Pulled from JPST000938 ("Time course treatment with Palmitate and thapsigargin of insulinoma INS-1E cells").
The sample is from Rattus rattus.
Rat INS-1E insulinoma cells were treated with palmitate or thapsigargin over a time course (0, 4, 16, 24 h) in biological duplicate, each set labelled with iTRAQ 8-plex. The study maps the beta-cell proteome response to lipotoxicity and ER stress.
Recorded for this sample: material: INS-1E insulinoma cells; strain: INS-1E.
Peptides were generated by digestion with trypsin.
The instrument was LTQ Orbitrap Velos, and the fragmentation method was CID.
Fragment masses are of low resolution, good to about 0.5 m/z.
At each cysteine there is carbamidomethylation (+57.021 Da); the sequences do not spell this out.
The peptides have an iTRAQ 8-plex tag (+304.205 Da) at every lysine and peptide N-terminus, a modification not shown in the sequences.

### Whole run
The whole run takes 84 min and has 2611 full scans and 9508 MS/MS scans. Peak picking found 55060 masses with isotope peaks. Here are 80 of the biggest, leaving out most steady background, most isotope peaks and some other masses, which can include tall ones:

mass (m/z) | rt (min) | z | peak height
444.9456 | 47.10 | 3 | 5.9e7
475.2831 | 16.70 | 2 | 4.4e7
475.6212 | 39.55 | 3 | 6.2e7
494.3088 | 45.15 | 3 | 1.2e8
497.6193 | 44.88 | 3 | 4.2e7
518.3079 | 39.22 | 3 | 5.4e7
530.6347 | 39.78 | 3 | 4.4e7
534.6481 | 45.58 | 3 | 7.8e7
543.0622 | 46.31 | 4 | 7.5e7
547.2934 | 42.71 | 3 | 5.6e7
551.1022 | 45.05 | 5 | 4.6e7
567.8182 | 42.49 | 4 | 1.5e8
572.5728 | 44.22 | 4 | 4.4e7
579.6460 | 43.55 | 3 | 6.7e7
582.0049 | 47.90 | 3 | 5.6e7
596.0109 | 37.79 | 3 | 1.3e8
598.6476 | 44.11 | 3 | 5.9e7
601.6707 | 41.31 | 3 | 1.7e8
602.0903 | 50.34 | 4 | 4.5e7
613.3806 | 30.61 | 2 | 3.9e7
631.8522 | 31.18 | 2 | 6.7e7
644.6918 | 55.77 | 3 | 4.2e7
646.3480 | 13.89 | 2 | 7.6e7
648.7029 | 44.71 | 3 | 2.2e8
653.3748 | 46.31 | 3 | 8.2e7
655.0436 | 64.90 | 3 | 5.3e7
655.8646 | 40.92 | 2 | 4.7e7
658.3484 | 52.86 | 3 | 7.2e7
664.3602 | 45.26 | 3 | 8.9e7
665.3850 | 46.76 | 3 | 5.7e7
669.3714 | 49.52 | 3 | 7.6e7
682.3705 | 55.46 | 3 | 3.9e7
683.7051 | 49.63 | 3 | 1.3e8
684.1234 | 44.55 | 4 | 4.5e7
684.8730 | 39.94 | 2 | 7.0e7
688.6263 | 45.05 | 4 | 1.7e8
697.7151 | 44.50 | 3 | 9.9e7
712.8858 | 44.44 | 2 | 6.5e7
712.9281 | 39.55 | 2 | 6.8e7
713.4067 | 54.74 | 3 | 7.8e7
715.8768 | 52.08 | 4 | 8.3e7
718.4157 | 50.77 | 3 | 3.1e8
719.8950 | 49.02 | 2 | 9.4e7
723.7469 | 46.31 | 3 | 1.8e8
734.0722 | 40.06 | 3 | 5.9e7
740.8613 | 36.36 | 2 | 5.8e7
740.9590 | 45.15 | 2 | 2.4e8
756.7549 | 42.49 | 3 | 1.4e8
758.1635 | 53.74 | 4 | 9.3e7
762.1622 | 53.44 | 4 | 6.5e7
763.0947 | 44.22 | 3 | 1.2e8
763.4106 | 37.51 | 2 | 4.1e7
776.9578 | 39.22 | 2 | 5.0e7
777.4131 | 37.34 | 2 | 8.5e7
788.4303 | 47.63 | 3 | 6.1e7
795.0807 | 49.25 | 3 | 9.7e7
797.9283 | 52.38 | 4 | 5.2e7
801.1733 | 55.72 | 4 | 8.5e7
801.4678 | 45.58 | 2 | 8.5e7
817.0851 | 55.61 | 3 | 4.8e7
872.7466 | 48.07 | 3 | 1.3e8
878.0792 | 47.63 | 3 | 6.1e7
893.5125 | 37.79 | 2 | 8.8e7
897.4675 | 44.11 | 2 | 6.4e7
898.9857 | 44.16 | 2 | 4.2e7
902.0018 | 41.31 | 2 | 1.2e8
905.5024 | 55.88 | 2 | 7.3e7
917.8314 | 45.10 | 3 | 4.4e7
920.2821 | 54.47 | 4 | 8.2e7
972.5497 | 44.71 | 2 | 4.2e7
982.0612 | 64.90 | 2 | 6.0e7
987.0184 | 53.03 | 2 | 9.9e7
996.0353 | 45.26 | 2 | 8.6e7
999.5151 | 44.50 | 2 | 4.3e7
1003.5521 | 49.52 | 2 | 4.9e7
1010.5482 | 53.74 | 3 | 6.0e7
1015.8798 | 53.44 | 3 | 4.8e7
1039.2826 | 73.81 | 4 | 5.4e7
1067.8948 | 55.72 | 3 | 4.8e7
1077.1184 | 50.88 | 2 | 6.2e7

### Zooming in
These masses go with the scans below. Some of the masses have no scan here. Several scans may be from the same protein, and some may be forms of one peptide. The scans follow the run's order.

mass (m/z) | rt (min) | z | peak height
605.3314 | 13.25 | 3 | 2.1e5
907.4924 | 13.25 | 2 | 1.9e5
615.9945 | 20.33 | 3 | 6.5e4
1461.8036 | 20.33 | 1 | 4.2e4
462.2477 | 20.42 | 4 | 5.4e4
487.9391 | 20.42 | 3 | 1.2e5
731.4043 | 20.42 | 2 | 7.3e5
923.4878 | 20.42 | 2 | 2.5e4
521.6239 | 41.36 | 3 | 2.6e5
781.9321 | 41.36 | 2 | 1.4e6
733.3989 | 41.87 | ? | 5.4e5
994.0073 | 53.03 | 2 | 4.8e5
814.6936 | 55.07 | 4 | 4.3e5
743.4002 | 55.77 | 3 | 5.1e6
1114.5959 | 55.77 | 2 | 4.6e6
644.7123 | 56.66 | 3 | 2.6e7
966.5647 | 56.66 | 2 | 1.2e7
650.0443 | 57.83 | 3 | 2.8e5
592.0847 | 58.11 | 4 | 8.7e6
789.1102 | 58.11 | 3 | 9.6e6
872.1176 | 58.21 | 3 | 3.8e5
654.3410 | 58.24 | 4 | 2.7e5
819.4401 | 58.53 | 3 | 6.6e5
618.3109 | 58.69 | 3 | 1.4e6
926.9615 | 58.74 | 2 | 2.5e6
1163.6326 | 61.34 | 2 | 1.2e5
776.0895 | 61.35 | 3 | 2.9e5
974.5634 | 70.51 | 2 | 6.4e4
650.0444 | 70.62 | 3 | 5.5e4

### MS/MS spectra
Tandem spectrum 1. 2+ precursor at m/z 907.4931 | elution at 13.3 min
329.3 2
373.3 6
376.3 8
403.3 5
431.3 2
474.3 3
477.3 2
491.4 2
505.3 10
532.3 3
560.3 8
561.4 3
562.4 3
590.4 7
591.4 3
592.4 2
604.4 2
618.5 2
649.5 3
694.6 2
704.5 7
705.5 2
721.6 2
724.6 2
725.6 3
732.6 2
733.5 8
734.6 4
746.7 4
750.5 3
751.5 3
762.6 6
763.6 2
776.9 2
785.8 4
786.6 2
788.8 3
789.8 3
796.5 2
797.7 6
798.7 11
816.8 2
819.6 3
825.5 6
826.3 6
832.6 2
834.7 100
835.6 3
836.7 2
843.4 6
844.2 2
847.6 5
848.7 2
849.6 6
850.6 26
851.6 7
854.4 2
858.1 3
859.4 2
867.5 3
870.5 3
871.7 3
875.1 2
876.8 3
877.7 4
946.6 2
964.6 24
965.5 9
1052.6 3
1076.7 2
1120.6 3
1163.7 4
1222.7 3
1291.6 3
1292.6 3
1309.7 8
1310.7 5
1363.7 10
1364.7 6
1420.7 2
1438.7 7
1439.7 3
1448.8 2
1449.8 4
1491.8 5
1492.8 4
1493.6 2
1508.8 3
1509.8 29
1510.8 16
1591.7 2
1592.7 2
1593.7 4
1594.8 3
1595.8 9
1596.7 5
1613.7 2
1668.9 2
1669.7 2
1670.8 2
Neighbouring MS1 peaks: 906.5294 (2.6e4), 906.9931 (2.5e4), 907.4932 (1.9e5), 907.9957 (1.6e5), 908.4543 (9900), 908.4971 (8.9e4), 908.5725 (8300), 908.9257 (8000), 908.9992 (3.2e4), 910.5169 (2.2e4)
Candidate: AESGLSDRKDQ
Probability correct: 99%
Protein: Protein THEM6 (Them6, Q5XIE1, Rattus norvegicus)
Explained peaks:
  834.7 b10++
  850.6 y4
  964.6 b7
  505.3 b2
  376.3 b1
  1309.7 y9
  851.6 y4 isotope
  1438.7 y10
  849.6 b6
  762.6 b5
  1310.7 y9 isotope
  1222.7 y8
  649.5 b4
  1052.6 y6
  1120.6 b8
  1439.7 y10 isotope
  694.6 y3
  946.6 b7-H2O
  477.3 a2
  763.6 b5 isotope

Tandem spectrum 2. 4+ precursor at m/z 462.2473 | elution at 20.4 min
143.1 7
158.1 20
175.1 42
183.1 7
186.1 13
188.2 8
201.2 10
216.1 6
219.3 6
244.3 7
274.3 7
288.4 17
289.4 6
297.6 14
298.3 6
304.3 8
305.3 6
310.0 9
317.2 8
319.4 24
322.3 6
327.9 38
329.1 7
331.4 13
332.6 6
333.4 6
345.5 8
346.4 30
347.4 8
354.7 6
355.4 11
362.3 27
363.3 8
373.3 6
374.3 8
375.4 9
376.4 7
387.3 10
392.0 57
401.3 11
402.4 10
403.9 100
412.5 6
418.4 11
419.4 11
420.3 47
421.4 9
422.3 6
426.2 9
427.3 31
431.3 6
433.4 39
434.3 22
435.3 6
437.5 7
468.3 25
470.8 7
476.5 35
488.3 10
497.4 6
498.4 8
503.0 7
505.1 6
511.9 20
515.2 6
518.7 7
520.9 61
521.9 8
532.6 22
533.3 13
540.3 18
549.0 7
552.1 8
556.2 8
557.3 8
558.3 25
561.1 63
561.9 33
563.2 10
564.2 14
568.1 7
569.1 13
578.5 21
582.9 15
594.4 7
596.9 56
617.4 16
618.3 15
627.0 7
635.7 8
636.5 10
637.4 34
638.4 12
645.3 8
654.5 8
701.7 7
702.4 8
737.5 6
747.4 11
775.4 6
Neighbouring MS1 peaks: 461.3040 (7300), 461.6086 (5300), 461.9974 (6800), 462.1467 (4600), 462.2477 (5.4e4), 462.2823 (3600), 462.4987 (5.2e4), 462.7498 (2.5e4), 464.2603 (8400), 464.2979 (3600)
Candidate: DRDDEEGAPLLRR
Probability correct: 99%
Protein: H(+)/Cl(-) exchange transporter 7 (Clcn7, P51799, Rattus norvegicus)
Explained peaks:
  403.9 b4++
  561.1 b7++
  520.9 y9++
  392.0 y7++
  596.9 b8++
  420.3 b1
  175.1 y1
  327.9 y5++
  476.5 y12+++
  346.4 b3++
  468.3 b5++
  558.3 b2-H2O or b12+++
  532.6 b6++
  578.5 y10++
  158.1 y1-NH3
  540.3 y4-NH3
  331.4 y2
  421.4 b1 isotope
  557.3 y4
  654.5 y5

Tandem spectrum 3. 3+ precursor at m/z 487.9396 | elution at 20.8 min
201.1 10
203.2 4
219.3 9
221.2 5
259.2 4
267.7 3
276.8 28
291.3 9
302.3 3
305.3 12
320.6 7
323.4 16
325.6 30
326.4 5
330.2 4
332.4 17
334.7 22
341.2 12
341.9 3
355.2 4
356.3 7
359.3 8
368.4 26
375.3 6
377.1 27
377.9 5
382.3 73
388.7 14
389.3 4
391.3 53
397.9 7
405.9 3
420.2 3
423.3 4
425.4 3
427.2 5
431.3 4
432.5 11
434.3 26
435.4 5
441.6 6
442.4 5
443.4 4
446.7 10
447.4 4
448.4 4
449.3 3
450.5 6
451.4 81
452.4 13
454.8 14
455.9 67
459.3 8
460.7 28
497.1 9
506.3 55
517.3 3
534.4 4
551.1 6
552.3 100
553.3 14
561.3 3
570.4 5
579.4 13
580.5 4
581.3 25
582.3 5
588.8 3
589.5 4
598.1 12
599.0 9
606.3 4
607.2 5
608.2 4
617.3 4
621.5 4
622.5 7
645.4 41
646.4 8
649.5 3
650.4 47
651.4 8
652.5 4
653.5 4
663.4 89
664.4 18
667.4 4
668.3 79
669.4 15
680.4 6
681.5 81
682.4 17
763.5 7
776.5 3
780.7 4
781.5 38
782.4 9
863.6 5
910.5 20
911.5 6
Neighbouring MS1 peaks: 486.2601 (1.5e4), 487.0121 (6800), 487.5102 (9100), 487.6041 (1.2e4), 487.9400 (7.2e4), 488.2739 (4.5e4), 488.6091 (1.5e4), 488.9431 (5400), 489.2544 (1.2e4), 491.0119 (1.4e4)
Candidate: EM(ox)SLETK
Probability correct: 95%
Protein: Zinc finger protein 512 (Zfp512, A0A8I6A0X6, Rattus norvegicus)
Explained peaks:
  552.3 y2
  663.4 y3-H2O
  681.5 y3
  451.4 y1
  668.3 b3
  382.3 b4-H2O++
  455.9 b5++
  506.3 b6++
  391.3 b4++
  650.4 b3-H2O
  781.5 b4
  276.8 y2++
  434.3 b1
  581.3 b2
  910.5 b5
  682.4 y3 isotope
  669.4 b3 isotope
  452.4 y1 isotope
  341.2 y3++
  432.5 y5-H2O++
  446.7 b5-H2O++
  782.4 b4 isotope
  651.4 b3-H2O isotope
  397.9 y4++
  763.5 b4-H2O
  911.5 b5 isotope
  435.4 b1 isotope
  582.3 b2 isotope
  534.4 y2-H2O

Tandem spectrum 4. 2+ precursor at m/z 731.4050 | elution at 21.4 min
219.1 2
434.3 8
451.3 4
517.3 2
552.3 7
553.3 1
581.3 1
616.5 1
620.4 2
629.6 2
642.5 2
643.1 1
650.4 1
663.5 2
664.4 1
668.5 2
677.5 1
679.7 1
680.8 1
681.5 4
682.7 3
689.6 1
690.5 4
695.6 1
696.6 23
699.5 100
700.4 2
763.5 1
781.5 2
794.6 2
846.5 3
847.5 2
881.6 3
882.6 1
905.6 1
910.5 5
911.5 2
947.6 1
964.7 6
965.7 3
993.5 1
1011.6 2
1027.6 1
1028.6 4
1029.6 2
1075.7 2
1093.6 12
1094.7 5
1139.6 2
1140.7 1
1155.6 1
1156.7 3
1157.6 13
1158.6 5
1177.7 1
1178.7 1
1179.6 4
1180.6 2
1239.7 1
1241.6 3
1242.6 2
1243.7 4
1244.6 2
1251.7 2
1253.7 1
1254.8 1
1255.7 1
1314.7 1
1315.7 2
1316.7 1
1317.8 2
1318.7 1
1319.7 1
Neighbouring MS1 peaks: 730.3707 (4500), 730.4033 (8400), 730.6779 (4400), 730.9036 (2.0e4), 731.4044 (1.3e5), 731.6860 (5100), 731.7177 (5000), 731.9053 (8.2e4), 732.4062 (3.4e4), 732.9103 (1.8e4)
The same neutral mass as scan 3, in a different charge state. The peaks in common include scan 3's b5, y1, y2 and y3.
Candidate: EM(ox)SLETK
Probability correct: 90%
Protein: Zinc finger protein 512 (Zfp512, A0A8I6A0X6, Rattus norvegicus)
Explained peaks:
  552.3 y2
  910.5 b5
  681.5 y3
  1028.6 y6
  451.3 y1
  881.6 y5
  911.5 b5 isotope
  1029.6 y6 isotope
  882.6 y5 isotope

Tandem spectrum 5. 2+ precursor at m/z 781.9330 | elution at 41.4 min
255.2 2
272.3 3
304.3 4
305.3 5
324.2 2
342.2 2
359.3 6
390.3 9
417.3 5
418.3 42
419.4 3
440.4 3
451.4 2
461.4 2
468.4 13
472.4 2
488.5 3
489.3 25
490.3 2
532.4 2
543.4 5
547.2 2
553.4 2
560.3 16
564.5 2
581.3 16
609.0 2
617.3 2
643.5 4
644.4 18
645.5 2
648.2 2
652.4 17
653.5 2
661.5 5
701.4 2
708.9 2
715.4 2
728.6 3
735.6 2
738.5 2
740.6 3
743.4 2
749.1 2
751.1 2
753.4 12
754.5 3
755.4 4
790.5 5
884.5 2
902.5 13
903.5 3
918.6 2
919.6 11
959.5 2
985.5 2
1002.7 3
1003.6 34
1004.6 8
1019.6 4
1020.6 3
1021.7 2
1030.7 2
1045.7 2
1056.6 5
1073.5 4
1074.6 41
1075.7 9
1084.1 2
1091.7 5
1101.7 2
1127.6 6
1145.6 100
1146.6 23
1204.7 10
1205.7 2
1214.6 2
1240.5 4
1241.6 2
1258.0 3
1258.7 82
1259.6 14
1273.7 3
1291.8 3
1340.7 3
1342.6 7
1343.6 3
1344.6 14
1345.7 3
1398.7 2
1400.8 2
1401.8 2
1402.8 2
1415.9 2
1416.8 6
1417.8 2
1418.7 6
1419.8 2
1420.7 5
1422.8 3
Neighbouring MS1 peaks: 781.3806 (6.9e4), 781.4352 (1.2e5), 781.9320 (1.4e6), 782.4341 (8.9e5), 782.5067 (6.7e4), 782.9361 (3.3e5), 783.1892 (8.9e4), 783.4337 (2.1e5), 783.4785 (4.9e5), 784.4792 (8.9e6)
Candidate: LAATEETAISPR
Probability correct: 99%
Protein: PAXX, non-homologous end joining factor (Paxx, A0A0G2QC22, Rattus norvegicus)
Explained peaks:
  1145.6 y11
  418.3 b1
  1074.6 y10
  1003.6 y9
  489.3 b2
  1146.6 y11 isotope
  644.4 y6
  560.3 b3
  902.5 y8
  919.6 b6
  1204.7 b9
  1075.7 y10 isotope
  390.3 a1
  1004.6 y9 isotope
  359.3 y3
  1127.6 y11-H2O
  1091.7 b8
  661.5 b4
  790.5 b5
  1056.6 y10-H2O
  543.4 y5
  755.4 y7-H2O
  1073.5 b8-H2O
  643.5 b4-H2O
  272.3 y2
  1020.6 b7
  1291.8 b10
  1273.7 b10-H2O
  903.5 y8 isotope
  419.4 b1 isotope
  645.5 y6 isotope
  884.5 y8-H2O
  1205.7 b9 isotope
  532.4 a3
  255.2 y2-NH3
  985.5 y9-H2O
  1021.7 b7 isotope
  490.3 b2 isotope

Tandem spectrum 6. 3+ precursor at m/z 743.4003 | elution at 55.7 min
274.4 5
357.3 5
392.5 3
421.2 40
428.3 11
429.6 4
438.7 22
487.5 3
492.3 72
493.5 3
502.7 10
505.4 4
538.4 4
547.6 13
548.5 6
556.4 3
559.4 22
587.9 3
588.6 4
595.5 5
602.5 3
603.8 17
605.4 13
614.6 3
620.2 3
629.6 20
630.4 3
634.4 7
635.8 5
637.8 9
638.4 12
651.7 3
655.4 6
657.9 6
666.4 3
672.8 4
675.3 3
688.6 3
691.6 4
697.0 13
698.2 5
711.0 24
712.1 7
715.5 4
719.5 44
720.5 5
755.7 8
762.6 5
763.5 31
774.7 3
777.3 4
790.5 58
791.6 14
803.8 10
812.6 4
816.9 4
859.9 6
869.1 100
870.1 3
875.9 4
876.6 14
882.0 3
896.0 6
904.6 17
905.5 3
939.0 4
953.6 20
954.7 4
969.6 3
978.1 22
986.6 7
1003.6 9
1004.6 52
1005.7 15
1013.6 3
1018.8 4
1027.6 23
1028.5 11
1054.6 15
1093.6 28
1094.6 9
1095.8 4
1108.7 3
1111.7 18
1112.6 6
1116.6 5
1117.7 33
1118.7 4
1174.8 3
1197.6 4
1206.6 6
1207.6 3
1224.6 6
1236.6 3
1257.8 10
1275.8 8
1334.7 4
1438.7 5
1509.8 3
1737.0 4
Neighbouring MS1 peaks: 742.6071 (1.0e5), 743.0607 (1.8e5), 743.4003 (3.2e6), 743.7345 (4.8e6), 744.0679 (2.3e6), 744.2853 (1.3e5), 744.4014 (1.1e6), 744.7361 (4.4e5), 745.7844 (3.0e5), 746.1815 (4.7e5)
Candidate: SLEELQIGTYANIAM(ox)VR
Probability correct: 99%
Protein: 5'-AMP-activated protein kinase subunit gamma-1 (Prkag1, P80385, Rattus norvegicus)
Explained peaks:
  869.1 b13++
  492.3 y4
  790.5 y7
  1004.6 b6
  719.5 y6
  421.2 y3
  1117.7 b7
  763.5 b4
  1093.6 y10-H2O
  711.0 b10-H2O++
  1027.6 b16++
  978.1 b15++
  559.4 b7++
  629.6 b9-H2O++
  953.6 y8
  1111.7 y10
  904.6 b14++
  1005.7 b6 isotope
  1054.6 y9
  876.6 b5
  791.6 y7 isotope
  547.6 y10-H2O++
  605.4 y5
  638.4 b9++
  1257.8 b9-H2O
  803.8 b12-H2O++
  1094.6 y10-H2O isotope
  1275.8 b9
  755.7 b11++
  634.4 b3
  1112.6 y10 isotope
  274.4 y2
  720.5 y6 isotope
  812.6 b12++
  1118.7 b7 isotope
  1737.0 b13
  954.7 y8 isotope
  1334.7 y12-H2O
  505.4 b2
  493.5 y4 isotope
  556.4 y10++
  487.5 b2-H2O
  1174.8 b8
  587.9 b8++
  1509.8 b11

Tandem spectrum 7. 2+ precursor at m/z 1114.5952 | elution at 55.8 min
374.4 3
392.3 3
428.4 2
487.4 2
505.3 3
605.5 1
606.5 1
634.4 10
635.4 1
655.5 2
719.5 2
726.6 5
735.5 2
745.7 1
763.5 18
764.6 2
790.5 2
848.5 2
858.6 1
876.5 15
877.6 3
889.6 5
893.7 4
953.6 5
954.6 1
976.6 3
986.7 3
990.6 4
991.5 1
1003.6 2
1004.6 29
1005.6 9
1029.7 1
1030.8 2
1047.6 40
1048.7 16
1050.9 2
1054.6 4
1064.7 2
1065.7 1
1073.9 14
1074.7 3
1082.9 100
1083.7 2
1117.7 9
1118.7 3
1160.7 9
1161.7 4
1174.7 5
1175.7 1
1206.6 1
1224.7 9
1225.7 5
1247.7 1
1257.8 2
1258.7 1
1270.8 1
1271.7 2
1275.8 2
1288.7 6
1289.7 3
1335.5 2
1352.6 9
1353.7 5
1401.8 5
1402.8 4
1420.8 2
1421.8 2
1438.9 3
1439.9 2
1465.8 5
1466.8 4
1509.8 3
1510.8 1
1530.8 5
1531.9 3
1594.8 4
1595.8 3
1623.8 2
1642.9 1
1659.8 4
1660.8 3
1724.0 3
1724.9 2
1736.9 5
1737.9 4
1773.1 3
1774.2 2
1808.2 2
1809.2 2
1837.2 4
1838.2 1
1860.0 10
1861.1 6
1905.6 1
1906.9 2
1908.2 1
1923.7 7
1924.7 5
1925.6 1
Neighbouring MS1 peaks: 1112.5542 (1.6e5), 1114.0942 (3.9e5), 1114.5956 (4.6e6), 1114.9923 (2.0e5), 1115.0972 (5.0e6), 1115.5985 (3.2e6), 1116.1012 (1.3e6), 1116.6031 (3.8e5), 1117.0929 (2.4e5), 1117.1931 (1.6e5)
The same neutral mass as scan 6, in a different charge state and at about the same time. The peaks in common include scan 6's b8, b9, b11, b13, y6, y7, y8 and y9.
Candidate: SLEELQIGTYANIAM(ox)VR
Probability correct: 99%
Protein: 5'-AMP-activated protein kinase subunit gamma-1 (Prkag1, P80385, Rattus norvegicus)
Explained peaks:
  1004.6 b6
  763.5 b4
  876.5 b5
  634.4 b3
  1117.7 b7
  1005.6 b6 isotope
  1352.6 y12
  1224.7 y11
  1465.8 y13
  1174.7 b8
  1736.9 b13
  1225.7 y11 isotope
  1353.7 y12 isotope
  953.6 y8
  1594.8 y14
  1054.6 y9
  1466.8 y13 isotope
  1737.9 b13 isotope
  1724.0 y15
  1118.7 b7 isotope
  505.3 b2
  877.6 b5 isotope
  1509.8 b11
  1438.9 b10
  976.6 a6
  392.3 b1
  986.7 b6-H2O
  1595.8 y14 isotope
  719.5 y6
  790.5 y7
  1275.8 b9
  1724.9 y15 isotope
  1421.8 b10-NH3
  764.6 b4 isotope
  848.5 a5
  487.4 b2-H2O
  1420.8 b10-H2O
  1623.8 b12
  1439.9 b10 isotope
  954.6 y8 isotope
  606.5 a3
  1175.7 b8 isotope
  635.4 b3 isotope
  1510.8 b11 isotope

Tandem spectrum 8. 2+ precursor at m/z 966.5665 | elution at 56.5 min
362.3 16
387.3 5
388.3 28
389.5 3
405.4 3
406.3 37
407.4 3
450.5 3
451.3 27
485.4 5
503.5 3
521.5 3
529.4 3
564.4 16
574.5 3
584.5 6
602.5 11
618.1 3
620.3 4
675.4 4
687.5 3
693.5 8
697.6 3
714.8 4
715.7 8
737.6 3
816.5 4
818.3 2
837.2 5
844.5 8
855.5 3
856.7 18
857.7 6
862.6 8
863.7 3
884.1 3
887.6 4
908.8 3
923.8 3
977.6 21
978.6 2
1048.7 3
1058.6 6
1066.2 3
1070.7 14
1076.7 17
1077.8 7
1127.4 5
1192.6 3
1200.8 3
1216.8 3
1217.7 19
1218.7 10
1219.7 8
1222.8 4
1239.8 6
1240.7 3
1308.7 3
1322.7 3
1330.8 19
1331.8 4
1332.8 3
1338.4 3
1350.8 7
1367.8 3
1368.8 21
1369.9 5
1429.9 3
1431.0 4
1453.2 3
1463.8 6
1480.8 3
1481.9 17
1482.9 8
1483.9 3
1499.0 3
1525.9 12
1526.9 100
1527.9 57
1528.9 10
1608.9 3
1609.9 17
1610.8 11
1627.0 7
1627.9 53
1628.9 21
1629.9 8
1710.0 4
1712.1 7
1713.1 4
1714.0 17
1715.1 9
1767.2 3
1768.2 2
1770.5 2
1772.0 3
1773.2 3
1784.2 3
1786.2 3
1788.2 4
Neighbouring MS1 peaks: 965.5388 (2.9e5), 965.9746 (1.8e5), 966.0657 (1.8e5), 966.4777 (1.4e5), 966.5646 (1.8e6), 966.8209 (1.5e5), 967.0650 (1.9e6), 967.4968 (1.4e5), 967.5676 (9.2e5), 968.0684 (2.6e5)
Candidate: TPVLFDVYEIK
Probability correct: 99%
Protein: Annexin (Anxa11, F7FLB7, Rattus norvegicus)
Explained peaks:
  1526.9 y10
  1527.9 y10 isotope
  406.3 b1
  451.3 y1
  977.6 b6
  1368.8 b9
  1330.8 y8
  1217.7 y7
  856.7 y4
  1481.9 b10
  1076.7 b7
  564.4 y2
  1070.7 y6
  602.5 b3
  1218.7 y7 isotope
  862.6 b5
  693.5 y3
  844.5 b5-H2O
  1482.9 b10 isotope
  1350.8 b9-H2O
  1077.8 b7 isotope
  857.7 y4 isotope
  1463.8 b10-H2O
  1239.8 b8
  584.5 b3-H2O
  1058.6 b7-H2O
  1369.9 b9 isotope
  485.4 b2-H2O
  1331.8 y8 isotope
  675.4 y3-H2O
  1240.7 b8 isotope
  407.4 b1 isotope
  697.6 b4-H2O
  1429.9 y9
  503.5 b2
  574.5 a3
  687.5 a4
  863.7 b5 isotope
  1200.8 y7-NH3
  978.6 b6 isotope

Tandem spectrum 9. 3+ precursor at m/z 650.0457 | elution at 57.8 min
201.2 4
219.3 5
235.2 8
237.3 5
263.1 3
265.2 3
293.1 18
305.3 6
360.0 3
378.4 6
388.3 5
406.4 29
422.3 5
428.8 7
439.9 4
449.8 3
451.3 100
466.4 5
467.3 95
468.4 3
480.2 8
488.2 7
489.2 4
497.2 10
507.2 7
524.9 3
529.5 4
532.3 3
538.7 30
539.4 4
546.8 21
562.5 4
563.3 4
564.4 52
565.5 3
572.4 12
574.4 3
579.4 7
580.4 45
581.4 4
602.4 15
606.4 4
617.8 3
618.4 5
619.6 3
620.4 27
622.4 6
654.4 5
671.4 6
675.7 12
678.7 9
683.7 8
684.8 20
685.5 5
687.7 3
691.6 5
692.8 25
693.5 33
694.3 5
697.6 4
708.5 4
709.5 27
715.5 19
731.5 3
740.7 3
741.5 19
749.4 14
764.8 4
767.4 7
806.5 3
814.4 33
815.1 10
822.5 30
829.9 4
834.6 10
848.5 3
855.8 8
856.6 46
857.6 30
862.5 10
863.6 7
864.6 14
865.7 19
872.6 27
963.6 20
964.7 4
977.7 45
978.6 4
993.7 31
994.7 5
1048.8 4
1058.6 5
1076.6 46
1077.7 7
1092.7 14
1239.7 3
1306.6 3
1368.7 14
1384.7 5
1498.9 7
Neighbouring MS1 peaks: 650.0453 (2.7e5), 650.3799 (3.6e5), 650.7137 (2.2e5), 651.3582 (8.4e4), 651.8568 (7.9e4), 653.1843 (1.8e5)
Candidate: no confident match

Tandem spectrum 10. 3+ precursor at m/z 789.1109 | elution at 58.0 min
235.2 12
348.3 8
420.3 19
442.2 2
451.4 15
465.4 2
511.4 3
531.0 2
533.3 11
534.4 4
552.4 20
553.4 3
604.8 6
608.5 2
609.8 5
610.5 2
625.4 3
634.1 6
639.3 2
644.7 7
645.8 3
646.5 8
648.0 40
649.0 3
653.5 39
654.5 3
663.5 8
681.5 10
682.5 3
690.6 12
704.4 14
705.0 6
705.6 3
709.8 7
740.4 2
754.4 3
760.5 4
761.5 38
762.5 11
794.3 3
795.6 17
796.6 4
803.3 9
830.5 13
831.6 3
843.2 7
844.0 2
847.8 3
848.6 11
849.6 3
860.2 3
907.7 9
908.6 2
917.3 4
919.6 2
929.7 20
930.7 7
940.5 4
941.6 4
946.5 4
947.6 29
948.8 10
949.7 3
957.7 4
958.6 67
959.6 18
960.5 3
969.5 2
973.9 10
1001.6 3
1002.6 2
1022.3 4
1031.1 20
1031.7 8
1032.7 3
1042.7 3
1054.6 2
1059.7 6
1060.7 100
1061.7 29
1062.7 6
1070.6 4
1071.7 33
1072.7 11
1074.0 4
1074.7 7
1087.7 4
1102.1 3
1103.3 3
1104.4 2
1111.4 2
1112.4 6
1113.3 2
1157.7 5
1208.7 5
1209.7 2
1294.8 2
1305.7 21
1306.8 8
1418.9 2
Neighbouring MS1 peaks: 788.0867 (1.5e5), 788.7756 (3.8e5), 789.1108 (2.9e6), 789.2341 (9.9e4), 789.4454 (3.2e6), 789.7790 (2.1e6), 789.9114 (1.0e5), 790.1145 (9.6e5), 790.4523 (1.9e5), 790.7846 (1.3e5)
Candidate: DLLDSVLPHLYNETK
Probability correct: 99%
Protein: Cullin-associated NEDD8-dissociated protein 1 (Cand1, P97536, Rattus norvegicus)
Explained peaks:
  1060.7 b7
  958.6 y5
  648.0 b9++
  653.5 y8++
  761.5 b4
  1071.7 y6
  1061.7 b7 isotope
  947.6 b6
  1305.7 y8
  929.7 b6-H2O
  552.4 y2
  420.3 b1
  959.6 y5 isotope
  795.6 y4
  451.4 y1
  704.4 b10++
  830.5 b5-H2O
  848.6 b5
  1072.7 y6 isotope
  762.5 b4 isotope
  533.3 b2
  681.5 y3
  973.9 y14++
  948.8 b6 isotope
  907.7 b13++
  803.3 y11++
  1306.8 y8 isotope
  646.5 b3
  663.5 y3-H2O
  930.7 b6-H2O isotope
  843.2 b12++
  1208.7 y7
  1157.7 b8
  796.6 y4 isotope
  940.5 y5-H2O
  1042.7 b7-H2O
  849.6 b5 isotope
  831.6 b5-H2O isotope
  682.5 y3 isotope
  553.4 y2 isotope
  1054.6 y6-NH3
  1418.9 y9
  1294.8 b9
  1209.7 y7 isotope
  531.0 b7++

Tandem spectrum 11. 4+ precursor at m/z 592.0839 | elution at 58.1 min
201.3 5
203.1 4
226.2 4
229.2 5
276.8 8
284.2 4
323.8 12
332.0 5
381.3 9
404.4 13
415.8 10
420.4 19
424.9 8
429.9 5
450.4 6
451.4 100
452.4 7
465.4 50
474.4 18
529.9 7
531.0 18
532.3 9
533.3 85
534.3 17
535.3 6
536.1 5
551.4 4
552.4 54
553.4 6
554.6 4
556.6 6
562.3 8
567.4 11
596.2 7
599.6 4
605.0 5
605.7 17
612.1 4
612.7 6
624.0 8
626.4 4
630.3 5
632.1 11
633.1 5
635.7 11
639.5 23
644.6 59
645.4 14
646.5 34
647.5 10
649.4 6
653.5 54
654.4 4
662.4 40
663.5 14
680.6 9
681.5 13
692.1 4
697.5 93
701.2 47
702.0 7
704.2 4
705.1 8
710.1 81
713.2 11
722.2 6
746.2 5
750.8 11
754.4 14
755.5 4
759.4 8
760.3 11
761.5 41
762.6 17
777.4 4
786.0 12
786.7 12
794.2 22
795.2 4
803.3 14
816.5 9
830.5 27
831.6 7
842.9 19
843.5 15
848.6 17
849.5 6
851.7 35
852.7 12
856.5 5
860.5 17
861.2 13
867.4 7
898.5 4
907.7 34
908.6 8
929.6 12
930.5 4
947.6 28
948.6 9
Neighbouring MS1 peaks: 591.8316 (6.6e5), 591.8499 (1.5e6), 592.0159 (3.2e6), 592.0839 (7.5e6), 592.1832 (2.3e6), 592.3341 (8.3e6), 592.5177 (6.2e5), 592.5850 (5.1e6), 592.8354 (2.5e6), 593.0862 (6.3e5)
The same neutral mass as scan 10, in a different charge state and at about the same time. The peaks in common include that scan's b6, b7++, b13++, y1, y2, y3, y8++ and y11++.
Candidate: DLLDSVLPHLYNETK
Probability correct: 99%
Protein: Cullin-associated NEDD8-dissociated protein 1 (Cand1, P97536, Rattus norvegicus)
Explained peaks:
  451.4 y1
  533.3 b2
  710.1 y9++
  653.5 y8++
  552.4 y2
  761.5 b4
  907.7 b13++
  646.5 b3
  947.6 b6
  830.5 b5-H2O
  420.4 b1
  531.0 b7++
  860.5 y12++
  762.6 b4 isotope
  848.6 b5
  534.3 b2 isotope
  803.3 y11++
  681.5 y3
  929.6 b6-H2O
  786.0 b11++
  647.5 b3 isotope
  948.6 b6 isotope
  831.6 b5-H2O isotope
  452.4 y1 isotope
  553.4 y2 isotope
  849.5 b5 isotope
  605.0 y7++
  930.5 b6-H2O isotope

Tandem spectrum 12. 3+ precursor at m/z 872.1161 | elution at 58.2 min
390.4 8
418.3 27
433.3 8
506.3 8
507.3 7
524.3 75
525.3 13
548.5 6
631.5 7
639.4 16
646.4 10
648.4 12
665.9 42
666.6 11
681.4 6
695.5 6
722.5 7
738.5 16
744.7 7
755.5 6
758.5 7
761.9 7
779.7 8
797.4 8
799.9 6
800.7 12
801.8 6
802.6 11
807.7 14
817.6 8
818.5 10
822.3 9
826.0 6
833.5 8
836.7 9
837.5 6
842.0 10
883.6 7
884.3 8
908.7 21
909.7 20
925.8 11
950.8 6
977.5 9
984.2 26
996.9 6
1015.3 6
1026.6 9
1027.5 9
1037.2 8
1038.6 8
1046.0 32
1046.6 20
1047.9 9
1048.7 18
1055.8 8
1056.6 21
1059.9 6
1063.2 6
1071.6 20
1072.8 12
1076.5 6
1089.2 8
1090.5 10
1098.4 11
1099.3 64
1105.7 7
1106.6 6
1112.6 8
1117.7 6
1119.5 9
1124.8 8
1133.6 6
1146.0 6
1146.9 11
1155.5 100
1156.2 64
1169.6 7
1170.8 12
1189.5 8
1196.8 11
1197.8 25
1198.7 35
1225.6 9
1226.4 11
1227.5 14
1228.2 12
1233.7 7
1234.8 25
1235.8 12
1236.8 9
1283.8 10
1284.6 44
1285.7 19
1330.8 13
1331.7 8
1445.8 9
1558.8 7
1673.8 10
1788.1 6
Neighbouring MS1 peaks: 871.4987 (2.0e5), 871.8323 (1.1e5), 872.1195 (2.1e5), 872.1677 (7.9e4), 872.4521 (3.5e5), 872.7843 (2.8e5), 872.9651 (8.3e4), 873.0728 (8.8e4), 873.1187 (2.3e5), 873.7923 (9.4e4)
Candidate: LTETCFLDCVKDFTTR
Probability correct: 99%
Protein: Mitochondrial import inner membrane translocase subunit Tim9 (Timm9, Q9WV97, Rattus norvegicus)
Explained peaks:
  524.3 y4
  1099.3 y15++
  1284.6 b8
  665.9 y8++
  1046.0 b12++
  418.3 b1
  984.2 y13++
  1056.6 b6
  1071.6 y6
  1285.7 b8 isotope
  1048.7 y14++
  639.4 y5
  525.3 y4 isotope
  1330.8 y8
  1072.8 y6 isotope
  1170.8 y7
  648.4 b3
  1119.5 b13++
  1445.8 y9
  506.3 y4-H2O
  1038.6 b6-H2O
  1331.7 y8 isotope
  390.4 a1
  1037.2 b12-H2O++
  1169.6 b7
  1558.8 y10

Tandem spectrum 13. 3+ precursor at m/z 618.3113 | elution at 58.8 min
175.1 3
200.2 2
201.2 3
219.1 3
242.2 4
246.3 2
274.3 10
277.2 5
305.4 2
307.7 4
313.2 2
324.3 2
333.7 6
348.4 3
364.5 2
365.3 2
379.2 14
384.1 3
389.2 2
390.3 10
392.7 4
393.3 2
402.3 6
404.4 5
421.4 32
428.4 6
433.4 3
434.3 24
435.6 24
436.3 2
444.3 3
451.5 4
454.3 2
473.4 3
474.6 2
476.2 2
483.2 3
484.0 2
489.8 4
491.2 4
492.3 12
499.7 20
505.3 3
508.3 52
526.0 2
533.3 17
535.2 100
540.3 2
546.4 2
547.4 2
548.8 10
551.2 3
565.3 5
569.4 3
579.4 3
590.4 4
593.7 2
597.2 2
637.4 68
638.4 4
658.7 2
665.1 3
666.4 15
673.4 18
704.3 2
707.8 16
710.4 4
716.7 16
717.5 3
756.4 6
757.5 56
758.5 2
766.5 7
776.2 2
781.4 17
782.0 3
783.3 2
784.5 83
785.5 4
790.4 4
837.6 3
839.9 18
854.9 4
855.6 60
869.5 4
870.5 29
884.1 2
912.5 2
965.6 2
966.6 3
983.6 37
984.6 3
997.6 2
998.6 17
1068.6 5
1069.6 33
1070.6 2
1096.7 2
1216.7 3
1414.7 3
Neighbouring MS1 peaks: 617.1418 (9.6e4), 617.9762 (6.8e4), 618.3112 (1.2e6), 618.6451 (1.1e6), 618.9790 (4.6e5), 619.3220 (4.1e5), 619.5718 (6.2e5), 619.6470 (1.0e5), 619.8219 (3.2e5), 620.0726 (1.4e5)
Candidate: EYCIQAFESFVR
Probability correct: 99%
Protein: Cullin-associated NEDD8-dissociated protein 1 (Cand1, P97536, Rattus norvegicus)
Explained peaks:
  535.2 b6++
  784.5 y6
  637.4 y5
  855.6 y7
  757.5 b3
  508.3 y4
  983.6 y8
  1069.6 b6
  421.4 y3
  870.5 b4
  434.3 b1
  673.4 b8++
  839.9 b11++
  998.6 b5
  781.4 b10-H2O++
  707.8 b9-H2O++
  716.7 b9++
  379.2 b3++
  492.3 y8++
  548.8 y9++
  274.3 y2
  766.5 y6-H2O
  428.4 y7++
  392.7 y6++
  638.4 y5 isotope
  710.4 y11++
  790.4 b10++
  785.5 y6 isotope
  966.6 y8-NH3
  175.1 y1
  579.4 b2-H2O
  569.4 a2
  984.6 y8 isotope
  1414.7 b9-H2O
  1216.7 b7
  1070.6 b6 isotope
  1096.7 y9
  758.5 b3 isotope

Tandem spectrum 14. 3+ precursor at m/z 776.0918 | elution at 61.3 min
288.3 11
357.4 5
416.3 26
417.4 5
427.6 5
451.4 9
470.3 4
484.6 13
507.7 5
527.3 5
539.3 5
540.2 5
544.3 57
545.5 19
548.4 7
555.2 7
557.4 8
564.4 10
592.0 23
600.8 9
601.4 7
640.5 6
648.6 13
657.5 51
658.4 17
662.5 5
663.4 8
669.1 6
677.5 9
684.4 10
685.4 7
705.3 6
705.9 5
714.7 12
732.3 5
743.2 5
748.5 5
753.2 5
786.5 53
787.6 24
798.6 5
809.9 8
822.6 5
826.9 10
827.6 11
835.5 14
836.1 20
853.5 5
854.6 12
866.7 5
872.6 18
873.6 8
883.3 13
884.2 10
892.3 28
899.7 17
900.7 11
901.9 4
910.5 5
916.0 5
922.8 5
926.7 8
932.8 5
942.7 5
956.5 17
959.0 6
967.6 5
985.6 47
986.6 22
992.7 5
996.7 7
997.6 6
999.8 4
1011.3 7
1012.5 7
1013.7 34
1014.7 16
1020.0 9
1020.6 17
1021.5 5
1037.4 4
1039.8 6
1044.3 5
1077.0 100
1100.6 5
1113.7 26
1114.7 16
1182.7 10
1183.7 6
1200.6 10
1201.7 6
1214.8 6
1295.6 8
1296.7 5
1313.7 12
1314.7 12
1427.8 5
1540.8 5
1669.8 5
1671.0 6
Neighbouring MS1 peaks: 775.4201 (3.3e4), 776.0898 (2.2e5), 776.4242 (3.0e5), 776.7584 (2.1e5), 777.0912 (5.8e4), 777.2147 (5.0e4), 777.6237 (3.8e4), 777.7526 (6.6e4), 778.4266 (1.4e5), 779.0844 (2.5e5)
Candidate: SYESTIQSLNLELQQLR
Probability correct: 99%
Protein: Dynamin-binding protein (Dnmbp, M0R4F8, Rattus norvegicus)
Explained peaks:
  1077.0 b16++
  544.3 y4
  786.5 y6
  657.5 y5
  985.6 b6
  1013.7 y8
  892.3 b13++
  416.3 y3
  1113.7 b7
  787.6 y6 isotope
  592.0 b8-H2O++
  986.6 b6 isotope
  545.5 y4 isotope
  872.6 b5
  658.4 y5 isotope
  899.7 y7
  1114.7 b7 isotope
  1014.7 y8 isotope
  835.5 b12++
  648.6 b9-H2O++
  883.3 b13-H2O++
  854.6 b5-H2O
  1314.7 b9 isotope
  1313.7 b9
  714.7 b10++
  288.3 y2
  900.7 y7 isotope
  1182.7 b8-H2O
  1200.6 b8
  684.4 b3
  600.8 b8++
  1020.0 b15++
  557.4 b7++
  873.6 b5 isotope
  640.5 y5-NH3
  1201.7 b8 isotope
  1671.0 b12 isotope
  1540.8 b11
  1669.8 b12
  1427.8 b10
  417.4 y3 isotope

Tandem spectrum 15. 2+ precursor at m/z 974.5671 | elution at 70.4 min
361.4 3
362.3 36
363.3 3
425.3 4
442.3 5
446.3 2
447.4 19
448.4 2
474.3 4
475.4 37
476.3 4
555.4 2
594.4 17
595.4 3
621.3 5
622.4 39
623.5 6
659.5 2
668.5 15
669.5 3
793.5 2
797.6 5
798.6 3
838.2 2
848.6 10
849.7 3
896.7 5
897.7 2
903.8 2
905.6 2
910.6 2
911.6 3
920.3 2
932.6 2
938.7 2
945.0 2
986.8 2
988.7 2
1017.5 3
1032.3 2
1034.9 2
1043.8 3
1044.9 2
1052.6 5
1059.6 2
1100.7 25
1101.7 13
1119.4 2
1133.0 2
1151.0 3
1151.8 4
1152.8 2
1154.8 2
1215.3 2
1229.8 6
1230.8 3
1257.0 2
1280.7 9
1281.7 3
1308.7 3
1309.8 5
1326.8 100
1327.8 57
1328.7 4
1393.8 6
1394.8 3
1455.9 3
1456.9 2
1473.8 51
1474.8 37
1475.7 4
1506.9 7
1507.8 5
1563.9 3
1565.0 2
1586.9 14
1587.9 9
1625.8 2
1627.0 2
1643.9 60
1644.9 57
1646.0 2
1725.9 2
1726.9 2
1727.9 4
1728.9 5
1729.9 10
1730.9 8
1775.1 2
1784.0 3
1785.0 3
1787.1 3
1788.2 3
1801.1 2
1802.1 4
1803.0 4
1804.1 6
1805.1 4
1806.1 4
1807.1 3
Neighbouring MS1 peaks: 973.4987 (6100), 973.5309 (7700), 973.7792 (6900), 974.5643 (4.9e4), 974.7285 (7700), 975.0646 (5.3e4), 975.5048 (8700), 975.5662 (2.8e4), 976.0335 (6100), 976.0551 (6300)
Candidate: GIFPEGFVELLGPLR
Probability correct: 99%
Protein: Dynamin-binding protein (Dnmbp, M0R4F8, Rattus norvegicus)
Explained peaks:
  1326.8 y12
  1327.8 y12 isotope
  1473.8 y13
  622.4 b3
  475.4 b2
  1474.8 y13 isotope
  362.3 b1
  1100.7 y10
  447.4 a2
  594.4 a3
  668.5 y6
  1586.9 y14
  1101.7 y10 isotope
  848.6 b5
  1280.7 b9
  1587.9 y14 isotope
  1506.9 b11
  1229.8 y11
  623.5 b3 isotope
  1393.8 b10
  896.7 y8
  1507.8 b11 isotope
  1309.8 y12-NH3
  797.6 y7
  1052.6 b7
  442.3 y4
  476.3 b2 isotope
  1151.8 b8
  425.3 y4-NH3
  1563.9 b12
  1281.7 b9 isotope
  1394.8 b10 isotope
  669.5 y6 isotope
  1230.8 y11 isotope
  849.7 b5 isotope
  363.3 b1 isotope
  1043.8 y9
  798.6 y7 isotope
  1308.7 y12-H2O
  1455.9 y13-H2O
  555.4 y5
  1152.8 b8 isotope
  1565.0 b12 isotope
  1044.9 y9 isotope
  897.7 y8 isotope
  905.6 b6

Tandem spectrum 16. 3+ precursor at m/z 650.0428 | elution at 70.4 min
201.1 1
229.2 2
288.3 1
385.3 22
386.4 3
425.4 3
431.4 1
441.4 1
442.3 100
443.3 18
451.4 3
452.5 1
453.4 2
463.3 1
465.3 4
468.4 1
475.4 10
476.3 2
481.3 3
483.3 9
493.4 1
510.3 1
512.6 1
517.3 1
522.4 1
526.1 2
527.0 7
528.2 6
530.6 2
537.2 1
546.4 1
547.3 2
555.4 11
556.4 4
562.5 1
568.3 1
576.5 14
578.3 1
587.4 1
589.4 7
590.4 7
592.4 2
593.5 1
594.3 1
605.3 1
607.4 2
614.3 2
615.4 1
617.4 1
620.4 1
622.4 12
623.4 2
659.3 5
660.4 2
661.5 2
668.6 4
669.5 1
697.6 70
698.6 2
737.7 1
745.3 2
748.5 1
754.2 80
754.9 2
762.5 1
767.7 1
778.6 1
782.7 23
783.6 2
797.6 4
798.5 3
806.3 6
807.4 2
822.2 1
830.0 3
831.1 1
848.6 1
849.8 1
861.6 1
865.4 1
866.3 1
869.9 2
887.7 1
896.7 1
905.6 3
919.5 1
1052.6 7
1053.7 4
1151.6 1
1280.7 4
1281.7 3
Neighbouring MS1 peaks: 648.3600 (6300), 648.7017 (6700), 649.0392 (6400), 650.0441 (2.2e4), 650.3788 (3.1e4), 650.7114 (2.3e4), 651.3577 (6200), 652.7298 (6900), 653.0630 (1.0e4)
The same neutral mass as scan 15, in a different charge state and at about the same time. Shared peaks include scan 15's b3, b6, b7, b9, y4, y5, y6 and y7.
Candidate: GIFPEGFVELLGPLR
Probability correct: 99%
Protein: Dynamin-binding protein (Dnmbp, M0R4F8, Rattus norvegicus)
Explained peaks:
  442.3 y4
  754.2 b11++
  697.6 b10++
  782.7 b12++
  385.3 y3
  443.3 y4 isotope
  576.5 b8++
  622.4 b3
  555.4 y5
  475.4 b2
  1052.6 b7
  527.0 b7++
  556.4 y5 isotope
  1053.7 b7 isotope
  797.6 y7
  668.6 y6
  1280.7 b9
  386.4 y3 isotope
  905.6 b6
  1281.7 b9 isotope
  623.4 b3 isotope
  476.3 b2 isotope
  669.5 y6 isotope

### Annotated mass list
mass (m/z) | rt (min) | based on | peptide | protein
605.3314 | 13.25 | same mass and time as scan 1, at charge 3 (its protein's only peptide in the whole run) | AESGLSDRKDQ | Them6 (rests on one peptide)
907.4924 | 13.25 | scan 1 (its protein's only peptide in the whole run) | AESGLSDRKDQ | Them6 (rests on one peptide)
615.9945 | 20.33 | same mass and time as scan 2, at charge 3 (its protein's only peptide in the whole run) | DRDDEEGAPLLRR | Clcn7 (rests on one peptide)
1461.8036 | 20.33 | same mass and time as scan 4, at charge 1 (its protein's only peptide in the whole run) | EM(ox)SLETK | Zfp512 (rests on one peptide)
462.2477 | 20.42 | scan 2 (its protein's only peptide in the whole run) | DRDDEEGAPLLRR | Clcn7 (rests on one peptide)
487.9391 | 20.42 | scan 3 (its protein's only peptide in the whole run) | EM(ox)SLETK | Zfp512 (rests on one peptide)
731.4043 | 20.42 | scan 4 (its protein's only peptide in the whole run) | EM(ox)SLETK | Zfp512 (rests on one peptide)
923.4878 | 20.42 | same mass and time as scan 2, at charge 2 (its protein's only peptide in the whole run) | DRDDEEGAPLLRR | Clcn7 (rests on one peptide)
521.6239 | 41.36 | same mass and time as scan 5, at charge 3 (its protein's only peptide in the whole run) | LAATEETAISPR | Paxx (rests on one peptide)
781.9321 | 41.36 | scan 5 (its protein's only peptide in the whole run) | LAATEETAISPR | Paxx (rests on one peptide)
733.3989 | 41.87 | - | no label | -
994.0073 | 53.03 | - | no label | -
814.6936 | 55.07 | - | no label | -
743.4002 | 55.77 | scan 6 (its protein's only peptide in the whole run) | SLEELQIGTYANIAM(ox)VR | Prkag1 (rests on one peptide)
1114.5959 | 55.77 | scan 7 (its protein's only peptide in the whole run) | SLEELQIGTYANIAM(ox)VR | Prkag1 (rests on one peptide)
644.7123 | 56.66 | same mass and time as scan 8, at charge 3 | TPVLFDVYEIK | Anxa11
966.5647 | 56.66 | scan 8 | TPVLFDVYEIK | Anxa11
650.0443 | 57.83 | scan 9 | no label | -
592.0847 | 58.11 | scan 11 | DLLDSVLPHLYNETK | Cand1
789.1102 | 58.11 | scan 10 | DLLDSVLPHLYNETK | Cand1
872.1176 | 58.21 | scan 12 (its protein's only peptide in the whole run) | LTETCFLDCVKDFTTR | Timm9 (rests on one peptide)
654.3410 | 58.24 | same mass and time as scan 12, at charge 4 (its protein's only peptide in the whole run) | LTETCFLDCVKDFTTR | Timm9 (rests on one peptide)
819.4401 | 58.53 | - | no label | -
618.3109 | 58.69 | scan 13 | EYCIQAFESFVR | Cand1
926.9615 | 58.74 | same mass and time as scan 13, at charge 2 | EYCIQAFESFVR | Cand1
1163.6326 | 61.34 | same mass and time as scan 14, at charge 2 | SYESTIQSLNLELQQLR | Dnmbp
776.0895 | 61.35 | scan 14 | SYESTIQSLNLELQQLR | Dnmbp
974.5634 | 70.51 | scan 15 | GIFPEGFVELLGPLR | Dnmbp
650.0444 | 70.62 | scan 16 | GIFPEGFVELLGPLR | Dnmbp

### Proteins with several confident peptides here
- Scans 10, 11 and 13: 2 peptides of Cullin-associated NEDD8-dissociated protein 1 (Cand1, P97536, Rattus norvegicus). These scans cover residues 273-284 and 1043-1057 of its 1230 residues.
- Scans 14, 15 and 16: 2 peptides of Dynamin-binding protein (Dnmbp, M0R4F8, Rattus norvegicus). These scans cover residues 192-206 and 737-753 of its 1577 residues.